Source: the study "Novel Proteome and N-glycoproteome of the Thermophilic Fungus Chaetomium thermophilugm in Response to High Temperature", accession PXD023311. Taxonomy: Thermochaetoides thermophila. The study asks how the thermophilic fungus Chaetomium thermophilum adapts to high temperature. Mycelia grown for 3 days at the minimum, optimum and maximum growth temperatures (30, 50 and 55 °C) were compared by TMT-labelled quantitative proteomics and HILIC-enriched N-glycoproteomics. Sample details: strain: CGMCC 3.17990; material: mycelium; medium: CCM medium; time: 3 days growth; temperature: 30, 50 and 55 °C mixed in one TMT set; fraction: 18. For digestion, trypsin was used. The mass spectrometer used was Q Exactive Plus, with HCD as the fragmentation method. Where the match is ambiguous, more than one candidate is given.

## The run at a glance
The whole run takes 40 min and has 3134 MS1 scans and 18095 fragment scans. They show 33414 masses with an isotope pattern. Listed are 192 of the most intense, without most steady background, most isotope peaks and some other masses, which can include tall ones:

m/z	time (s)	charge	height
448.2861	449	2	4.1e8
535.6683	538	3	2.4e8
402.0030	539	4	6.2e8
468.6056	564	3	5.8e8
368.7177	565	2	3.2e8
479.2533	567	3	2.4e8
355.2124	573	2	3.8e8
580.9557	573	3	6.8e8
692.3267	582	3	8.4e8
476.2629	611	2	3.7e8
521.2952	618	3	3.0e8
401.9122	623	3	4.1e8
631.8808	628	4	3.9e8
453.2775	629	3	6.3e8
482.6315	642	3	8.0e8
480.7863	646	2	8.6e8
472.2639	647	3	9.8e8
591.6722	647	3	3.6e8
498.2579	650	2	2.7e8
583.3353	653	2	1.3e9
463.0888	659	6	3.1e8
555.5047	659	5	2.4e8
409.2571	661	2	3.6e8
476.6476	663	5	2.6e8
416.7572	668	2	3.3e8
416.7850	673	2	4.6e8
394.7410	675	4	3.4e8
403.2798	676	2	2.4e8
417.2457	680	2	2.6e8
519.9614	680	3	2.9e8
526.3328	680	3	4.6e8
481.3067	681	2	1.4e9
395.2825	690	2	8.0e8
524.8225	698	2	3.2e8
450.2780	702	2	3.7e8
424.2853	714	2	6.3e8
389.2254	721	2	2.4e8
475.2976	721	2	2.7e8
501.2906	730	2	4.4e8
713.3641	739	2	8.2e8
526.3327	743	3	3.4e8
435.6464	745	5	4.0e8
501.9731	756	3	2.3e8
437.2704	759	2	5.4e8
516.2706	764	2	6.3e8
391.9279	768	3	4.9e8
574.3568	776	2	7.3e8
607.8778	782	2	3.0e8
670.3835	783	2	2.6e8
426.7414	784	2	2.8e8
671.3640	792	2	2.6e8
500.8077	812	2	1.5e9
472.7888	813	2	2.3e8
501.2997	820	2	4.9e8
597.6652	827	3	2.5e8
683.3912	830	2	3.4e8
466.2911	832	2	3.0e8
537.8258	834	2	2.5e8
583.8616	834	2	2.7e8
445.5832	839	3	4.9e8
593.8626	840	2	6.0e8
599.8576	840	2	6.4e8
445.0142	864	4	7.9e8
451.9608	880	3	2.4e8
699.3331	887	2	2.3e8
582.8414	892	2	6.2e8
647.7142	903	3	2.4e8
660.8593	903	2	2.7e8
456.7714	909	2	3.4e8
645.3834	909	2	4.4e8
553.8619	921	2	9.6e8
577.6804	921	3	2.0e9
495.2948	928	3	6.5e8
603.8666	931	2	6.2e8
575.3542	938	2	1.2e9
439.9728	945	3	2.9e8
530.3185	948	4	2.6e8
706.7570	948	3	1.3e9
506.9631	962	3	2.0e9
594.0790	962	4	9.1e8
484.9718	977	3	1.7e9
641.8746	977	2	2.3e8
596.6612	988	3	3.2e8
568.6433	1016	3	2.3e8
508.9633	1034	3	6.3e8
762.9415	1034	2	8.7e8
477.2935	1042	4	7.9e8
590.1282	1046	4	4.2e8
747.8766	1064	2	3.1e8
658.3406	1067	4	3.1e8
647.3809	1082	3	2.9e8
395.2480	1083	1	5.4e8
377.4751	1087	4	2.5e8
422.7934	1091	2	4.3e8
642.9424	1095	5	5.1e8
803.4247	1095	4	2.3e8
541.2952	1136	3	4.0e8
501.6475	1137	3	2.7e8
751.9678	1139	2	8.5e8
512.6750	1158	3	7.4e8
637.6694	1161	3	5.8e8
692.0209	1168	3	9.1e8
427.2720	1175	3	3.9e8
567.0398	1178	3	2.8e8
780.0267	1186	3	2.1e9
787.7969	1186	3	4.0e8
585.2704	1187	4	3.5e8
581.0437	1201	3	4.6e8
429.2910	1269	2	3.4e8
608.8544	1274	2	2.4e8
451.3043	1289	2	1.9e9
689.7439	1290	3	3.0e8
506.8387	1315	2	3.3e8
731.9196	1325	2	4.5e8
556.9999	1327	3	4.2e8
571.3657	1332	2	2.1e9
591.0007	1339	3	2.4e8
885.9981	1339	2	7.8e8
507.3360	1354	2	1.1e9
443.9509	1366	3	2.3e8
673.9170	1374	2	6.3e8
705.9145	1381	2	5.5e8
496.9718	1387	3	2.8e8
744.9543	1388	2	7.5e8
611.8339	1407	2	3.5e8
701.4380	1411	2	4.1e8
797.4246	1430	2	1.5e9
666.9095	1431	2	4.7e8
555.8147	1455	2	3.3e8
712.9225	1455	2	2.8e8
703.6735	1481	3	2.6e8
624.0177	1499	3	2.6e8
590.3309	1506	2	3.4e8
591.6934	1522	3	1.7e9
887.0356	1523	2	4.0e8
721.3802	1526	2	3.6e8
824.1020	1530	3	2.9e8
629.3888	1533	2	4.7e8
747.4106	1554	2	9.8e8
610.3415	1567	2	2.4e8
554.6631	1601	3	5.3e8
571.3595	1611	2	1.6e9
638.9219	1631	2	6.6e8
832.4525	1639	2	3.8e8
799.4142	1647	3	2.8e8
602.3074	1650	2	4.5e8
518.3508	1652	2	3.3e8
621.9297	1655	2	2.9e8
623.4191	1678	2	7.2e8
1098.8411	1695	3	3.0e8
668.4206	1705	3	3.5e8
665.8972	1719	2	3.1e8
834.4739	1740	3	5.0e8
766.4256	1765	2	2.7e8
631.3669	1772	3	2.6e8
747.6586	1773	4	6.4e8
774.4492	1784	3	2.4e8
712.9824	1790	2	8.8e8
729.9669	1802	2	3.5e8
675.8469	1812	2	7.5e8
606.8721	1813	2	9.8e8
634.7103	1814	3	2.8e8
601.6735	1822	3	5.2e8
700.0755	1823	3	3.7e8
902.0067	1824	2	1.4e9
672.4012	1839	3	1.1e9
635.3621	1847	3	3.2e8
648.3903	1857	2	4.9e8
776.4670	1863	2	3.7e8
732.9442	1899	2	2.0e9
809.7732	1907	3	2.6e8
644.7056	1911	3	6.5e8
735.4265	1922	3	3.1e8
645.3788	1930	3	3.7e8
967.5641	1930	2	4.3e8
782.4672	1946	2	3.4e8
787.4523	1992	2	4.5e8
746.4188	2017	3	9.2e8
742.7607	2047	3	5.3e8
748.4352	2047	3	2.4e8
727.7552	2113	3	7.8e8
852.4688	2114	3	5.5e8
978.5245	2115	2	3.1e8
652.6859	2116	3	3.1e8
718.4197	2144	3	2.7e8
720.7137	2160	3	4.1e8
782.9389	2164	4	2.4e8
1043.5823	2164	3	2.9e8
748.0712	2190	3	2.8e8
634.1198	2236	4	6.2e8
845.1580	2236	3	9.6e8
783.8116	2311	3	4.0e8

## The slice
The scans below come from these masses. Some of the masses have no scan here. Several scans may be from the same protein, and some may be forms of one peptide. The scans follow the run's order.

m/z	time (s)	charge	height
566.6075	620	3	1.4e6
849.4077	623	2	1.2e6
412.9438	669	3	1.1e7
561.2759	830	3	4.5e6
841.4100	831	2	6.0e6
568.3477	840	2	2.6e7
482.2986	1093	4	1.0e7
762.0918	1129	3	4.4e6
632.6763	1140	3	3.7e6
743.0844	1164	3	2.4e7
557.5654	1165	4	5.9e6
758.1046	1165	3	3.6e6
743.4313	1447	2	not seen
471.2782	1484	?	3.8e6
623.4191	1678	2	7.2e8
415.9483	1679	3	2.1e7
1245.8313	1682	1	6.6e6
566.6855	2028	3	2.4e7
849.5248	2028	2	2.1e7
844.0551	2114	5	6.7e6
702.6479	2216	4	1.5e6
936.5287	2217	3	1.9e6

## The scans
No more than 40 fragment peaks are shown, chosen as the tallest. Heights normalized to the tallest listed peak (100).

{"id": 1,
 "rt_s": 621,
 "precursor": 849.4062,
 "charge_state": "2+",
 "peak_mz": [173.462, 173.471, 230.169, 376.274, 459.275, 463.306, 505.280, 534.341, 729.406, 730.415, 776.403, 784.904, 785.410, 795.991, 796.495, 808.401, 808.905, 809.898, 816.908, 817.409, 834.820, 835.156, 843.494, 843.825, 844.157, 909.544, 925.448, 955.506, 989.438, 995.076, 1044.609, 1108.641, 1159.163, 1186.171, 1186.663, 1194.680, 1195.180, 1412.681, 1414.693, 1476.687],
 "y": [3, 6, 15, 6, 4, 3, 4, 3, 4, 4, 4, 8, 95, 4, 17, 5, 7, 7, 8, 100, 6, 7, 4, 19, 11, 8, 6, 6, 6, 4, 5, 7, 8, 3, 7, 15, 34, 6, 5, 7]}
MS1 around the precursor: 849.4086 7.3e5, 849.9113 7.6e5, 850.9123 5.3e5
ID: (tmt)-DTSM(ox)SSYM(ox)ASK(tmt) 90%
Annotated peaks: 817.41 p-CH4SO 2+, 230.17 whole tag, 376.27 y1, 505.28 a3, 463.31 y2, 534.34 y3

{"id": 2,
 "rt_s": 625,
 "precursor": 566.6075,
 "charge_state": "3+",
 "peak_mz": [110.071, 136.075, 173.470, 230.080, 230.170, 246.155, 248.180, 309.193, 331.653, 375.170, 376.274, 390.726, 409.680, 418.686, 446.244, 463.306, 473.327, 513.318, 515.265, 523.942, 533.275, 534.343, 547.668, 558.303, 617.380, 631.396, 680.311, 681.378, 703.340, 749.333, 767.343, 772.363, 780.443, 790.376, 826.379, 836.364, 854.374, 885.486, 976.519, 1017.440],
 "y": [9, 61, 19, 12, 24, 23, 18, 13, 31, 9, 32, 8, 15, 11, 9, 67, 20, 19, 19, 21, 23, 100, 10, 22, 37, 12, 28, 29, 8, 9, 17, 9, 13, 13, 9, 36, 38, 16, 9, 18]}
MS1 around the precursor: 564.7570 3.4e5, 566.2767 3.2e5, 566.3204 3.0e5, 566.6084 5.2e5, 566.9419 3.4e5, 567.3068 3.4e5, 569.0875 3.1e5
Same neutral mass as scan 1, at another charge and at about the same time. Recurring here: scan 1's y1, y2 and y3.
ID: (tmt)-DTSM(ox)SSYM(ox)ASK(tmt) 99%
Annotated peaks: 534.34 y3, 463.31 y2, 136.08 imm Y, 854.37 b6, 617.38 y4-CH4SO, 836.36 b6-H2O, 376.27 y1, 681.38 y4, 680.31 b4, 230.17 whole tag, 533.28 b3, 515.27 b3-H2O, 1017.44 b7, 767.34 b5, 780.44 y5-CH4SO, 790.38 b6-CH4SO, 446.24 b2, 749.33 b5-H2O, 826.38 a6, 703.34 b5-CH4SO

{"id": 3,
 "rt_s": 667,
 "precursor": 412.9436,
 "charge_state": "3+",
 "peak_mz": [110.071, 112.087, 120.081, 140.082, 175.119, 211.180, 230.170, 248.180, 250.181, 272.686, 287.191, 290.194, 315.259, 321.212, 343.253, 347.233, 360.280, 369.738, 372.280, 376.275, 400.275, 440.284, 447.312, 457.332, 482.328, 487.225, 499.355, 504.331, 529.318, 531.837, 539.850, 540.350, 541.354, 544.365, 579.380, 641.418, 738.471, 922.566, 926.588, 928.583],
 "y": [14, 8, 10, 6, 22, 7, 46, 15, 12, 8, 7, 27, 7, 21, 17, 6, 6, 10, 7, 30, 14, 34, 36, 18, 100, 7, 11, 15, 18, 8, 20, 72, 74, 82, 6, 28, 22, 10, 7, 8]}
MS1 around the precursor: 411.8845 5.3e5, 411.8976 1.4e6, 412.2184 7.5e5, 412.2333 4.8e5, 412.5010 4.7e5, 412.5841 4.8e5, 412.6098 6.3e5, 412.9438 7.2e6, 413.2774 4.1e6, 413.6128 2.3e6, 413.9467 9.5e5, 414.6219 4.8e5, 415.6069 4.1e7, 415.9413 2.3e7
ID: (tmt)-IRPPPAK(tmt) 99%
Annotated peaks: 482.33 b2-NH3, 544.37 y3, 230.17 whole tag, 447.31 y2, 376.28 y1, 641.42 y4, 290.19 b3-NH3 2+, 738.47 y5, 321.21 y4 2+, 343.25 b1, 250.18 b2 2+, 499.36 b2, 369.74 y5 2+, 272.69 y3 2+, 112.09 imm R-NH3, 315.26 a1, 579.38 b3-NH3, 347.23 b4 2+

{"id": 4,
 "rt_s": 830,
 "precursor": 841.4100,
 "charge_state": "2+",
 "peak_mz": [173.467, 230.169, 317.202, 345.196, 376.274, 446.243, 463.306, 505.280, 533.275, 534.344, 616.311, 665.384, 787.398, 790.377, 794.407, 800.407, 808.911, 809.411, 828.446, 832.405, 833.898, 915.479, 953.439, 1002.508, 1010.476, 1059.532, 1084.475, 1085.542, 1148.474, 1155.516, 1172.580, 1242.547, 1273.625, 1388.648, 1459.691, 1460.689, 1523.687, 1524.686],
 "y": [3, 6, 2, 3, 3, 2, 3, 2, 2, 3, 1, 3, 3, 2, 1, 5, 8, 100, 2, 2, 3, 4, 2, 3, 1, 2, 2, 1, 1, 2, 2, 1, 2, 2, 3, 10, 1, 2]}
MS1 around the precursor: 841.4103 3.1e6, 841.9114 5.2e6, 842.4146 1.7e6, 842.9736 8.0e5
Relative to scan 1, the neutral mass is about 15.99 Da lighter. The peaks in common include scan 1's y1, y2 and y3.
ID: (tmt)-DTSM(ox)SSYMASK(tmt) 99%
Annotated peaks: 809.41 p-CH4SO 2+, 230.17 whole tag, 915.48 y6, 345.20 b1, 463.31 y2, 1002.51 y7, 376.27 y1, 534.34 y3, 665.38 y4, 1084.48 b8-CH4SO, 828.45 y5, 1273.63 y10-CH4SO, 1155.52 b9-CH4SO, 832.41 p-H2O 2+, 953.44 b7-CH4SO, 533.28 b3, 446.24 b2, 1172.58 y9-CH4SO, 505.28 a3, 317.20 a1, 790.38 b6-CH4SO, 1085.54 y8-CH4SO, 616.31 b4-CH4SO, 1148.47 b8, 1242.55 b10-CH4SO

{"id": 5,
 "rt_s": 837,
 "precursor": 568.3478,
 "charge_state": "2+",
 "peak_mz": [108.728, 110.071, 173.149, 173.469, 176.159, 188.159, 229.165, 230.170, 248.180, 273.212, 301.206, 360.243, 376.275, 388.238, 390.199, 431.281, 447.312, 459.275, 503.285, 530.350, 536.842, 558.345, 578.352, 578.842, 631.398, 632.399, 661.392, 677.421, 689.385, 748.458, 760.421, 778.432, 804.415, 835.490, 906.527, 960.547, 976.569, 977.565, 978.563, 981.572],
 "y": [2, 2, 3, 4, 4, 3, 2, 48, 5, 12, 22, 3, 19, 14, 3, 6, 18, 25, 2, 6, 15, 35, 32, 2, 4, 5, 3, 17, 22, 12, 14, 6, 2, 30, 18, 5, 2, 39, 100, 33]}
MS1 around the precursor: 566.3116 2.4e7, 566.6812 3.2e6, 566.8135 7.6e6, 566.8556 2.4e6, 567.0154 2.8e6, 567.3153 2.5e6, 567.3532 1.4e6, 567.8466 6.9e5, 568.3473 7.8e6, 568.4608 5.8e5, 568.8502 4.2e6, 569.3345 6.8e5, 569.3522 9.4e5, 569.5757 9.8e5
ID: (tmt)-ASAVMAK(tmt) 99%
Annotated peaks: 230.17 whole tag, 558.35 b4, 578.35 y3, 835.49 y6, 459.28 b3, 689.39 b5, 301.21 b1, 376.28 y1, 447.31 y2, 677.42 y4, 760.42 b6, 388.24 b2, 748.46 y5, 273.21 a1, 431.28 a3, 530.35 a4, 360.24 a2, 661.39 a5

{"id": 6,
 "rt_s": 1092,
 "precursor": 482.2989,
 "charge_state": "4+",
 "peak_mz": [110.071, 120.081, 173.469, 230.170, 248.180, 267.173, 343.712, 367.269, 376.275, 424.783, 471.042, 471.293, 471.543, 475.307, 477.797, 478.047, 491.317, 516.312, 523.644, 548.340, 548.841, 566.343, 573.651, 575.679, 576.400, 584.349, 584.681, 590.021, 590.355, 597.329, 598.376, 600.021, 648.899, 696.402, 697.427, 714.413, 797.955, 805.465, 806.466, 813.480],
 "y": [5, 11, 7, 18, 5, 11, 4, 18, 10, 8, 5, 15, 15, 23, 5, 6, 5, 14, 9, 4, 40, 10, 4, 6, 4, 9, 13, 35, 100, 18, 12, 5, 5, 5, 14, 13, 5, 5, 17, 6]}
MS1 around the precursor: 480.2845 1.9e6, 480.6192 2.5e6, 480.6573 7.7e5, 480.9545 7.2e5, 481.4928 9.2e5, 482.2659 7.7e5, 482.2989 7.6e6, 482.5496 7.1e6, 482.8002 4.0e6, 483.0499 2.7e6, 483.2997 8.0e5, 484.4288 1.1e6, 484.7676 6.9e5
ID: (tmt)-FRPTVFTDK(tmt)K(tmt) 99%
Annotated peaks: 548.84 y5 2+, 475.31 y4 2+, 367.27 y2 2+, 597.33 b8 2+, 230.17 whole tag, 697.43 y8 2+, 516.31 b2-NH3, 714.41 b4-NH3, 598.38 y6 2+, 267.17 b2 2+, 120.08 imm F, 376.28 y1, 424.78 y3 2+, 813.48 b5-NH3, 478.05 p-NH3 4+, 648.90 y7 2+, 477.80 p-H2O 4+

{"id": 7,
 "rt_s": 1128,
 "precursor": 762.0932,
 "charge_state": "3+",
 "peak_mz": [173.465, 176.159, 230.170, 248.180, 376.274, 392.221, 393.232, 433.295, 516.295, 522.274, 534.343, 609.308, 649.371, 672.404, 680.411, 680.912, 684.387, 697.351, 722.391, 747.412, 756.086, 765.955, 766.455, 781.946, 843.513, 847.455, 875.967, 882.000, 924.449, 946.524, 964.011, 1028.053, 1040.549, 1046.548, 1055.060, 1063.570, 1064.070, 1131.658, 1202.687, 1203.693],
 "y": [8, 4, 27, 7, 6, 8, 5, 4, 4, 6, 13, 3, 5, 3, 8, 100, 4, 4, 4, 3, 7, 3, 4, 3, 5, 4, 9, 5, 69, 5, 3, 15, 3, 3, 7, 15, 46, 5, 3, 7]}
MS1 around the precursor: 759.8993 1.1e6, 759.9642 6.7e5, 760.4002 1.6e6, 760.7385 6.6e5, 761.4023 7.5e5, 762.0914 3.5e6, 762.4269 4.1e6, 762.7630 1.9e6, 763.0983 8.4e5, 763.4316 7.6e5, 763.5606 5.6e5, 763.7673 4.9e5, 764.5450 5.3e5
ID: (tmt)-YESLSDPSK(tmt)LD(cam)TGK(tmt) 25%
Annotated peaks: 680.91 y8 2+, 924.45 b6, 230.17 whole tag, 534.34 y3, 875.97 b11 2+, 756.09 p-H2O 3+, 522.27 b2, 376.27 y1, 393.23 b1, 946.52 y13 2+, 882.00 y12 2+, 722.39 b4, 433.30 y2, 609.31 b3, 781.95 y10 2+, 672.40 y8-NH3 2+

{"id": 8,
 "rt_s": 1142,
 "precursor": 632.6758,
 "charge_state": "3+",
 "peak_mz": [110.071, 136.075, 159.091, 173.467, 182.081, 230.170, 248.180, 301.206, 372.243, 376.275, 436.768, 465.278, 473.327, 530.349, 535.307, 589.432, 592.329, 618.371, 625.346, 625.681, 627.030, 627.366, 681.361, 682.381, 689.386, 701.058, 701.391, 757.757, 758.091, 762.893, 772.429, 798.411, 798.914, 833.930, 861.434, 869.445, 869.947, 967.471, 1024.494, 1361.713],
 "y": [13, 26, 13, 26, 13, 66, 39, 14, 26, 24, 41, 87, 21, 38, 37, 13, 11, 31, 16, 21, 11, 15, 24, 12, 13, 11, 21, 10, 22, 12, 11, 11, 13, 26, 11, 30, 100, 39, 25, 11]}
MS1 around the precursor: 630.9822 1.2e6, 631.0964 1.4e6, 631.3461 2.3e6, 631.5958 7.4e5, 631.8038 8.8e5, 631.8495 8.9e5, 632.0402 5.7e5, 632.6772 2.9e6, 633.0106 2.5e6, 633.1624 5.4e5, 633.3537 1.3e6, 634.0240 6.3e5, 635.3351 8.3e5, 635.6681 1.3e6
ID: no reliable match

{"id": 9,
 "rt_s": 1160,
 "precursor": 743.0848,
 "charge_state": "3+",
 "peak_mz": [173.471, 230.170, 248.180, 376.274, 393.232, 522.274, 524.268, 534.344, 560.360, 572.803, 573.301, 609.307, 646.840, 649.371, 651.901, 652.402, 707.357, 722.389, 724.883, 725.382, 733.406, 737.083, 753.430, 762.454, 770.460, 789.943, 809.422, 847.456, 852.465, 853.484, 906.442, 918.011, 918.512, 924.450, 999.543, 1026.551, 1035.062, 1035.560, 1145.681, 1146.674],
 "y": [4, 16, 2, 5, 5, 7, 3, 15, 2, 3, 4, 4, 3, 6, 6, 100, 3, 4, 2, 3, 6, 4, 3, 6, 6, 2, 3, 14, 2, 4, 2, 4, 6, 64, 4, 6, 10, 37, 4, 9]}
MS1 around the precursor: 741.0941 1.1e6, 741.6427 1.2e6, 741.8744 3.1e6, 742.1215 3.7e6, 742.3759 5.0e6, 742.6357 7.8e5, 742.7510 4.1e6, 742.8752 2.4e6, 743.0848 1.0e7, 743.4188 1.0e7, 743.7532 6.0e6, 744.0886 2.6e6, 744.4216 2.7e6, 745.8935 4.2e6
ID: (tmt)-YESLSDPSK(tmt)LDTGK(tmt) 99%
Annotated peaks: 652.40 y8 2+, 924.45 b6, 230.17 whole tag, 534.34 y3, 847.46 b11 2+, 522.27 b2, 649.37 y4, 733.41 b9 2+, 770.46 PSK(tmt)LD internal, 762.45 y5, 918.51 y13 2+ iso1, 393.23 b1, 376.27 y1, 609.31 b3, 722.39 b4, 853.48 y12 2+, 737.08 p-H2O 3+, 918.01 y13 2+, 753.43 y10 2+, 809.42 b5, 725.38 b9-NH3 2+ iso1, 724.88 b9-NH3 2+, 560.36 y6 2+, 906.44 b6-H2O, 789.94 b10 2+

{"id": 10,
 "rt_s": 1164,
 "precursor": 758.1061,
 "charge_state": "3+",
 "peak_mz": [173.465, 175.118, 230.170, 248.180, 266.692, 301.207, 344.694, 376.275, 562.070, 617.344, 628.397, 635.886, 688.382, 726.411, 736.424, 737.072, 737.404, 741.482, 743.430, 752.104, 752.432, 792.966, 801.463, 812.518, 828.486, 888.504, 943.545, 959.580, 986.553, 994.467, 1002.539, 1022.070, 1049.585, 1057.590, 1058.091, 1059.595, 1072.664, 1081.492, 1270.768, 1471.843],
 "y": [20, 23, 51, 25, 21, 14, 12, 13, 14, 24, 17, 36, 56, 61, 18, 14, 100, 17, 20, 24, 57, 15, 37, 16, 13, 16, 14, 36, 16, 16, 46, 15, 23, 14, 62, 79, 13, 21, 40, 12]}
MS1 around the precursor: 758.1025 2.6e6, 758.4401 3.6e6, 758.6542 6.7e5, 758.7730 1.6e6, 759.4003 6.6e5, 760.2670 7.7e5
ID: (tmt)-ASTQALSNPTLANIEK(tmt)R 99%
Annotated peaks: 752.43 p-NH3 3+, 688.38 b5, 230.17 whole tag, 1002.54 b8, 1270.77 y9, 801.46 b6, 959.58 y6, 635.89 y9 2+, 752.10 p-H2O 3+, 617.34 b4, 175.12 y1, 266.69 y2 2+, 736.42 y11 2+, 986.55 y16 2+, 888.50 b7, 792.97 y12 2+, 301.21 b1, 828.49 y13 2+, 1072.66 y7, 1471.84 y11

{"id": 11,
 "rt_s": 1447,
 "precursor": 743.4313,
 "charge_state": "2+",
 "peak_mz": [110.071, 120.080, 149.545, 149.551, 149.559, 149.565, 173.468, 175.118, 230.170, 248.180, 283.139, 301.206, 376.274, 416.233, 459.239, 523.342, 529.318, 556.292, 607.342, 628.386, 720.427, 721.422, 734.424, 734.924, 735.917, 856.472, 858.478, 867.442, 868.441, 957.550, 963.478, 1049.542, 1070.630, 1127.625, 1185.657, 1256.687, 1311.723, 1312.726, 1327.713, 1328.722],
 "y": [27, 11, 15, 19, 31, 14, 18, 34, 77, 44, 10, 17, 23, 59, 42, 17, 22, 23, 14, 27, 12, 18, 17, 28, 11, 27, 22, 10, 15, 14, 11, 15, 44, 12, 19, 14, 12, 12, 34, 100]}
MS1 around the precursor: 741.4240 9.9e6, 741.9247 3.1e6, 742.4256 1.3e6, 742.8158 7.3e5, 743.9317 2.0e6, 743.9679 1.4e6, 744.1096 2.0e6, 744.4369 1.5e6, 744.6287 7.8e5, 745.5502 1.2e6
ID: (tmt)-ADLVNNLGTIAR 99%
Annotated peaks: 230.17 whole tag, 416.23 b2, 1070.63 y10, 175.12 y1, 734.92 p-NH3 2+, 628.39 b4, 856.47 b6, 858.48 y8, 529.32 b3, 1185.66 y11, 734.42 p-H2O 2+, 301.21 b1, 957.55 y9, 1127.63 b9

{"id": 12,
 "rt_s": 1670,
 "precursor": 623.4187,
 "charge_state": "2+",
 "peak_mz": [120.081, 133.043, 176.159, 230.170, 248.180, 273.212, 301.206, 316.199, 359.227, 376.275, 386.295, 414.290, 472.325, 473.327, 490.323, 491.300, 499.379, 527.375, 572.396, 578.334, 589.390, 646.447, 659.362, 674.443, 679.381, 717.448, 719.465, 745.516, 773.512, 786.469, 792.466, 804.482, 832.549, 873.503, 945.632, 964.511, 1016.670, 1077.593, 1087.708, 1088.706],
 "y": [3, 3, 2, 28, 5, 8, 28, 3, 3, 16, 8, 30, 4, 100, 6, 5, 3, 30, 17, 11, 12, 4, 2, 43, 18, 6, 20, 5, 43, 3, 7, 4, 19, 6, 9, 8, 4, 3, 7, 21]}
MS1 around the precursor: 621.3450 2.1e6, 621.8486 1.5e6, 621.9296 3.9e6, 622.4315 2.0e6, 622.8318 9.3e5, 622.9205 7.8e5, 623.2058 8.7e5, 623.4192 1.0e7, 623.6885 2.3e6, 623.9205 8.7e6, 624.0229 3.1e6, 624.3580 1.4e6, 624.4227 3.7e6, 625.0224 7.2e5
ID: (tmt)-AILFVPK(tmt) 99%
Annotated peaks: 473.33 y2, 674.44 b4, 773.51 b5, 527.38 b3, 414.29 b2, 301.21 b1, 230.17 whole tag, 719.47 y4, 832.55 y5, 572.40 y3, 376.28 y1, 945.63 y6, 273.21 a1, 386.30 a2, 745.52 a5, 646.45 a4, 499.38 a3, 120.08 imm F

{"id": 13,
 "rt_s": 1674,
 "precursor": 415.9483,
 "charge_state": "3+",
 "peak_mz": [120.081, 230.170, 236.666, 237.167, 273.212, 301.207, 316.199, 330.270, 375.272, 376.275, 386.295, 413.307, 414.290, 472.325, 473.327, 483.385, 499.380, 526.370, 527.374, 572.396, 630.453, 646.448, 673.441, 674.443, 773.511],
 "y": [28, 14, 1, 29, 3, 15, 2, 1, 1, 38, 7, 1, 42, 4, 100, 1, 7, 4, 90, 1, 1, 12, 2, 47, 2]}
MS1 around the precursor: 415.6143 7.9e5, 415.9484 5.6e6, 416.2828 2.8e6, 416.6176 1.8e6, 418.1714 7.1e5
The same neutral mass as scan 12, at another charge and at about the same time. The peaks in common include that scan's b1, b2, b3, b4, b5, y1, y2 and y3.
ID: (tmt)-AILFVPK(tmt) 99%
Annotated peaks: 473.33 y2, 527.37 b3, 674.44 b4, 414.29 b2, 376.28 y1, 237.17 y2 2+, 120.08 imm F, 301.21 b1, 230.17 whole tag, 646.45 a4, 386.30 a2, 499.38 a3, 273.21 a1, 773.51 b5, 572.40 y3

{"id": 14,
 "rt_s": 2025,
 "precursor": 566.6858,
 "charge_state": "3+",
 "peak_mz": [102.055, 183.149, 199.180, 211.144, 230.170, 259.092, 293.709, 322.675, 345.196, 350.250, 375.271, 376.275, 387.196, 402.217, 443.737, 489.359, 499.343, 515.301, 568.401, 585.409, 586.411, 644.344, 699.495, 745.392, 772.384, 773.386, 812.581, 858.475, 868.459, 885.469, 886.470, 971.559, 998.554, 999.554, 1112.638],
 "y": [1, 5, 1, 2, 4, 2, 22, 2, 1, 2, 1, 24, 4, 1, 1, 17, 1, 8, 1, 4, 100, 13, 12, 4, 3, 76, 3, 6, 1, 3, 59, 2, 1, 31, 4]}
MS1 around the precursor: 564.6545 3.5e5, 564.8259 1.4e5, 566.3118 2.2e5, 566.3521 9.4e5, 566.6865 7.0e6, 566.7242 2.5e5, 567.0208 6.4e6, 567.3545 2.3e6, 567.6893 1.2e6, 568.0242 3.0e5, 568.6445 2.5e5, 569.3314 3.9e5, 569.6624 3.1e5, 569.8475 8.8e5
ID: (tmt)-DGIEEILLPLK(tmt) 99%
Annotated peaks: 586.41 y3, 773.39 b5, 886.47 b6, 999.55 b7, 376.28 y1, 293.71 y3 2+, 489.36 y2, 644.34 b4, 699.50 y4, 515.30 b3, 858.48 a6, 183.15 LP-CO internal, 230.17 whole tag, 1112.64 b8, 745.39 a5, 812.58 y5, 971.56 a7, 211.14 LP internal, 259.09 EE internal, 350.25 y4 2+, 345.20 b1, 868.46 b6-H2O, 402.22 b2, 102.06 imm E, 568.40 y3-H2O

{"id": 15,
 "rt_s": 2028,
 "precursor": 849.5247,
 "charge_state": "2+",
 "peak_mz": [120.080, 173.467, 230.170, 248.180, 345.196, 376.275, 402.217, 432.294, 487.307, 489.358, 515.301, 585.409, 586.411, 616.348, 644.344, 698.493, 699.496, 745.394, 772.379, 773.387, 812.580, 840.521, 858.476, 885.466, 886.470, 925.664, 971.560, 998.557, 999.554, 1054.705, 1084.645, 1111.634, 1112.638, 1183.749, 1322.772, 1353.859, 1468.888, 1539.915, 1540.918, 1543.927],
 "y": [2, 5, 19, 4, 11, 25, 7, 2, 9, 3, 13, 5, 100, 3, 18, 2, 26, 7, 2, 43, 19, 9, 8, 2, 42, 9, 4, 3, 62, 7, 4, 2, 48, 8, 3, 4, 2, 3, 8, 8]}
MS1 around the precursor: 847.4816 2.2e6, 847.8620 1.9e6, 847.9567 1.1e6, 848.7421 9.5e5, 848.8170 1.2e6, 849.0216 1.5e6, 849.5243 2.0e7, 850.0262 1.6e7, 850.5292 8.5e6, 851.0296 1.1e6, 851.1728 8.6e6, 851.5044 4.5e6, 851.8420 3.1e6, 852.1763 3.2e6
Same neutral mass as scan 14, in a different charge state and at about the same time. The peaks in common include scan 14's b6, b7, b8, y1, y2, y3, y4 and y5.
ID: (tmt)-DGIEEILLPLK(tmt) 99%
Annotated peaks: 586.41 y3, 999.55 b7, 1112.64 b8, 773.39 b5, 886.47 b6, 699.50 y4, 376.28 y1, 812.58 y5, 230.17 whole tag, 644.34 b4, 515.30 b3, 345.20 b1, 840.52 p-H2O 2+, 925.66 y6, 487.31 a3, 1183.75 y8, 858.48 a6, 1054.71 y7, 402.22 b2, 745.39 a5, 1084.65 a8, 1353.86 y10, 971.56 a7, 489.36 y2, 1322.77 b10, 616.35 a4

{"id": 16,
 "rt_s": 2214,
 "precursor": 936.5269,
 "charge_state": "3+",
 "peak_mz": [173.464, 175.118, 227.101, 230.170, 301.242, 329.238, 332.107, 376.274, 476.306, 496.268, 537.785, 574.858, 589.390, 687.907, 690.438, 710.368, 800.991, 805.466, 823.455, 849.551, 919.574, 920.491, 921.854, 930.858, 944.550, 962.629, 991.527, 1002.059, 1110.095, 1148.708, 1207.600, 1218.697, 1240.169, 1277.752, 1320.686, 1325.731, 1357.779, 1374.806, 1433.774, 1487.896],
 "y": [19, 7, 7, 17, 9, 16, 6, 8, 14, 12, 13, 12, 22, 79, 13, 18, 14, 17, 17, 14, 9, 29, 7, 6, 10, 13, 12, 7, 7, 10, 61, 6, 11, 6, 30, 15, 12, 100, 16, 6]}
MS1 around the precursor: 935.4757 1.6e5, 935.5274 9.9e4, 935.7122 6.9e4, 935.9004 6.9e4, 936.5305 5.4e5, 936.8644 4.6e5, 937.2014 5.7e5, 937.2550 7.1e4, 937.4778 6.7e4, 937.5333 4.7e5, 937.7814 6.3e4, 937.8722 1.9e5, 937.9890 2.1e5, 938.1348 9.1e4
ID: (tmt)-VFITDDATDLIPEWLGFIK(tmt)GV 99%
Annotated peaks: 1374.81 y10, 687.91 y10 2+, 1207.60 b9, 1320.69 b10, 920.49 b6, 589.39 b3, 805.47 b5, 230.17 whole tag, 329.24 b1, 1433.77 b11, 849.55 y6, 476.31 b2, 800.99 y12 2+, 962.63 y7, 690.44 b4, 991.53 b7, 574.86 y8 2+, 1357.78 y10-NH3, 1240.17 y20 2+, 944.55 y15 2+, 1148.71 y8, 301.24 a1, 1002.06 y16 2+, 1110.10 y18 2+, 227.10 PE internal, 1487.90 y11, 332.11 TDD internal, 1277.75 y9, 930.86 p-NH3 3+

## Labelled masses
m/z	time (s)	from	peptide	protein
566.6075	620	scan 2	(tmt)-DTSM(ox)SSYM(ox)ASK(tmt)	Heat shock protein hsp90-like protein (G0SH15)
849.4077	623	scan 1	(tmt)-DTSM(ox)SSYM(ox)ASK(tmt)	Heat shock protein hsp90-like protein (G0SH15)
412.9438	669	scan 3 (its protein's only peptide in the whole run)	(tmt)-IRPPPAK(tmt)	Hedgehog receptor-like protein (G0SAS3) (rests on one peptide)
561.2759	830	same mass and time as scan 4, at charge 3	(tmt)-DTSM(ox)SSYMASK(tmt)	Heat shock protein hsp90-like protein (G0SH15)
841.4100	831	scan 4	(tmt)-DTSM(ox)SSYMASK(tmt)	Heat shock protein hsp90-like protein (G0SH15)
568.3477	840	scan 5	(tmt)-ASAVMAK(tmt)	thioredoxin-disulfide reductase (NADPH) (G0SD78)
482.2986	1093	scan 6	(tmt)-FRPTVFTDK(tmt)K(tmt)	thioredoxin-disulfide reductase (NADPH) (G0SD78)
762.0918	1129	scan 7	(tmt)-YESLSDPSK(tmt)LD(cam)TGK(tmt) (only a guess)	Heat shock protein hsp90-like protein (G0SH15), if the peptide is right
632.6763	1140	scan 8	unlabelled	-
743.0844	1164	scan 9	(tmt)-YESLSDPSK(tmt)LDTGK(tmt)	Heat shock protein hsp90-like protein (G0SH15)
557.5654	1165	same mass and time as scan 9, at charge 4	(tmt)-YESLSDPSK(tmt)LDTGK(tmt)	Heat shock protein hsp90-like protein (G0SH15)
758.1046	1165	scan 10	(tmt)-ASTQALSNPTLANIEK(tmt)R	Cytochrome c oxidase polypeptide V (G0RZ05)
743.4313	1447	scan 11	(tmt)-ADLVNNLGTIAR	Heat shock protein hsp90-like protein (G0SH15)
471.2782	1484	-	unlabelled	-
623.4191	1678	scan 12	(tmt)-AILFVPK(tmt)	Heat shock protein hsp90-like protein (G0SH15)
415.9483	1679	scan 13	(tmt)-AILFVPK(tmt)	Heat shock protein hsp90-like protein (G0SH15)
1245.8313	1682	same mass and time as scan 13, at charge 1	(tmt)-AILFVPK(tmt)	Heat shock protein hsp90-like protein (G0SH15)
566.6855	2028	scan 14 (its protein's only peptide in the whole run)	(tmt)-DGIEEILLPLK(tmt)	Putative proteasome protein (G0S0J7) (rests on one peptide)
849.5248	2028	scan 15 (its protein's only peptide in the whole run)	(tmt)-DGIEEILLPLK(tmt)	Putative proteasome protein (G0S0J7) (rests on one peptide)
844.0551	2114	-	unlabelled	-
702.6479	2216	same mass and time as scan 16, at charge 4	(tmt)-VFITDDATDLIPEWLGFIK(tmt)GV	Heat shock protein hsp90-like protein (G0SH15)
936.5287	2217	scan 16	(tmt)-VFITDDATDLIPEWLGFIK(tmt)GV	Heat shock protein hsp90-like protein (G0SH15)

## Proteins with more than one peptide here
- Scans 1, 2, 4, 9, 11, 12, 13 and 16: 5 peptides of Heat shock protein hsp90-like protein (CTHT_0068330, G0SH15, Chaetomium thermophilum). These scans cover residues 48-61, 88-99, 320-326, 349-369 and 601-611 of its 709 residues. Scan 7 may belong here too.
- Scans 5 and 6: 2 peptides of thioredoxin-disulfide reductase (NADPH) (CTHT_0059240, G0SD78, Chaetomium thermophilum). These scans cover residues 291-300 and 552-558 of its 694 residues.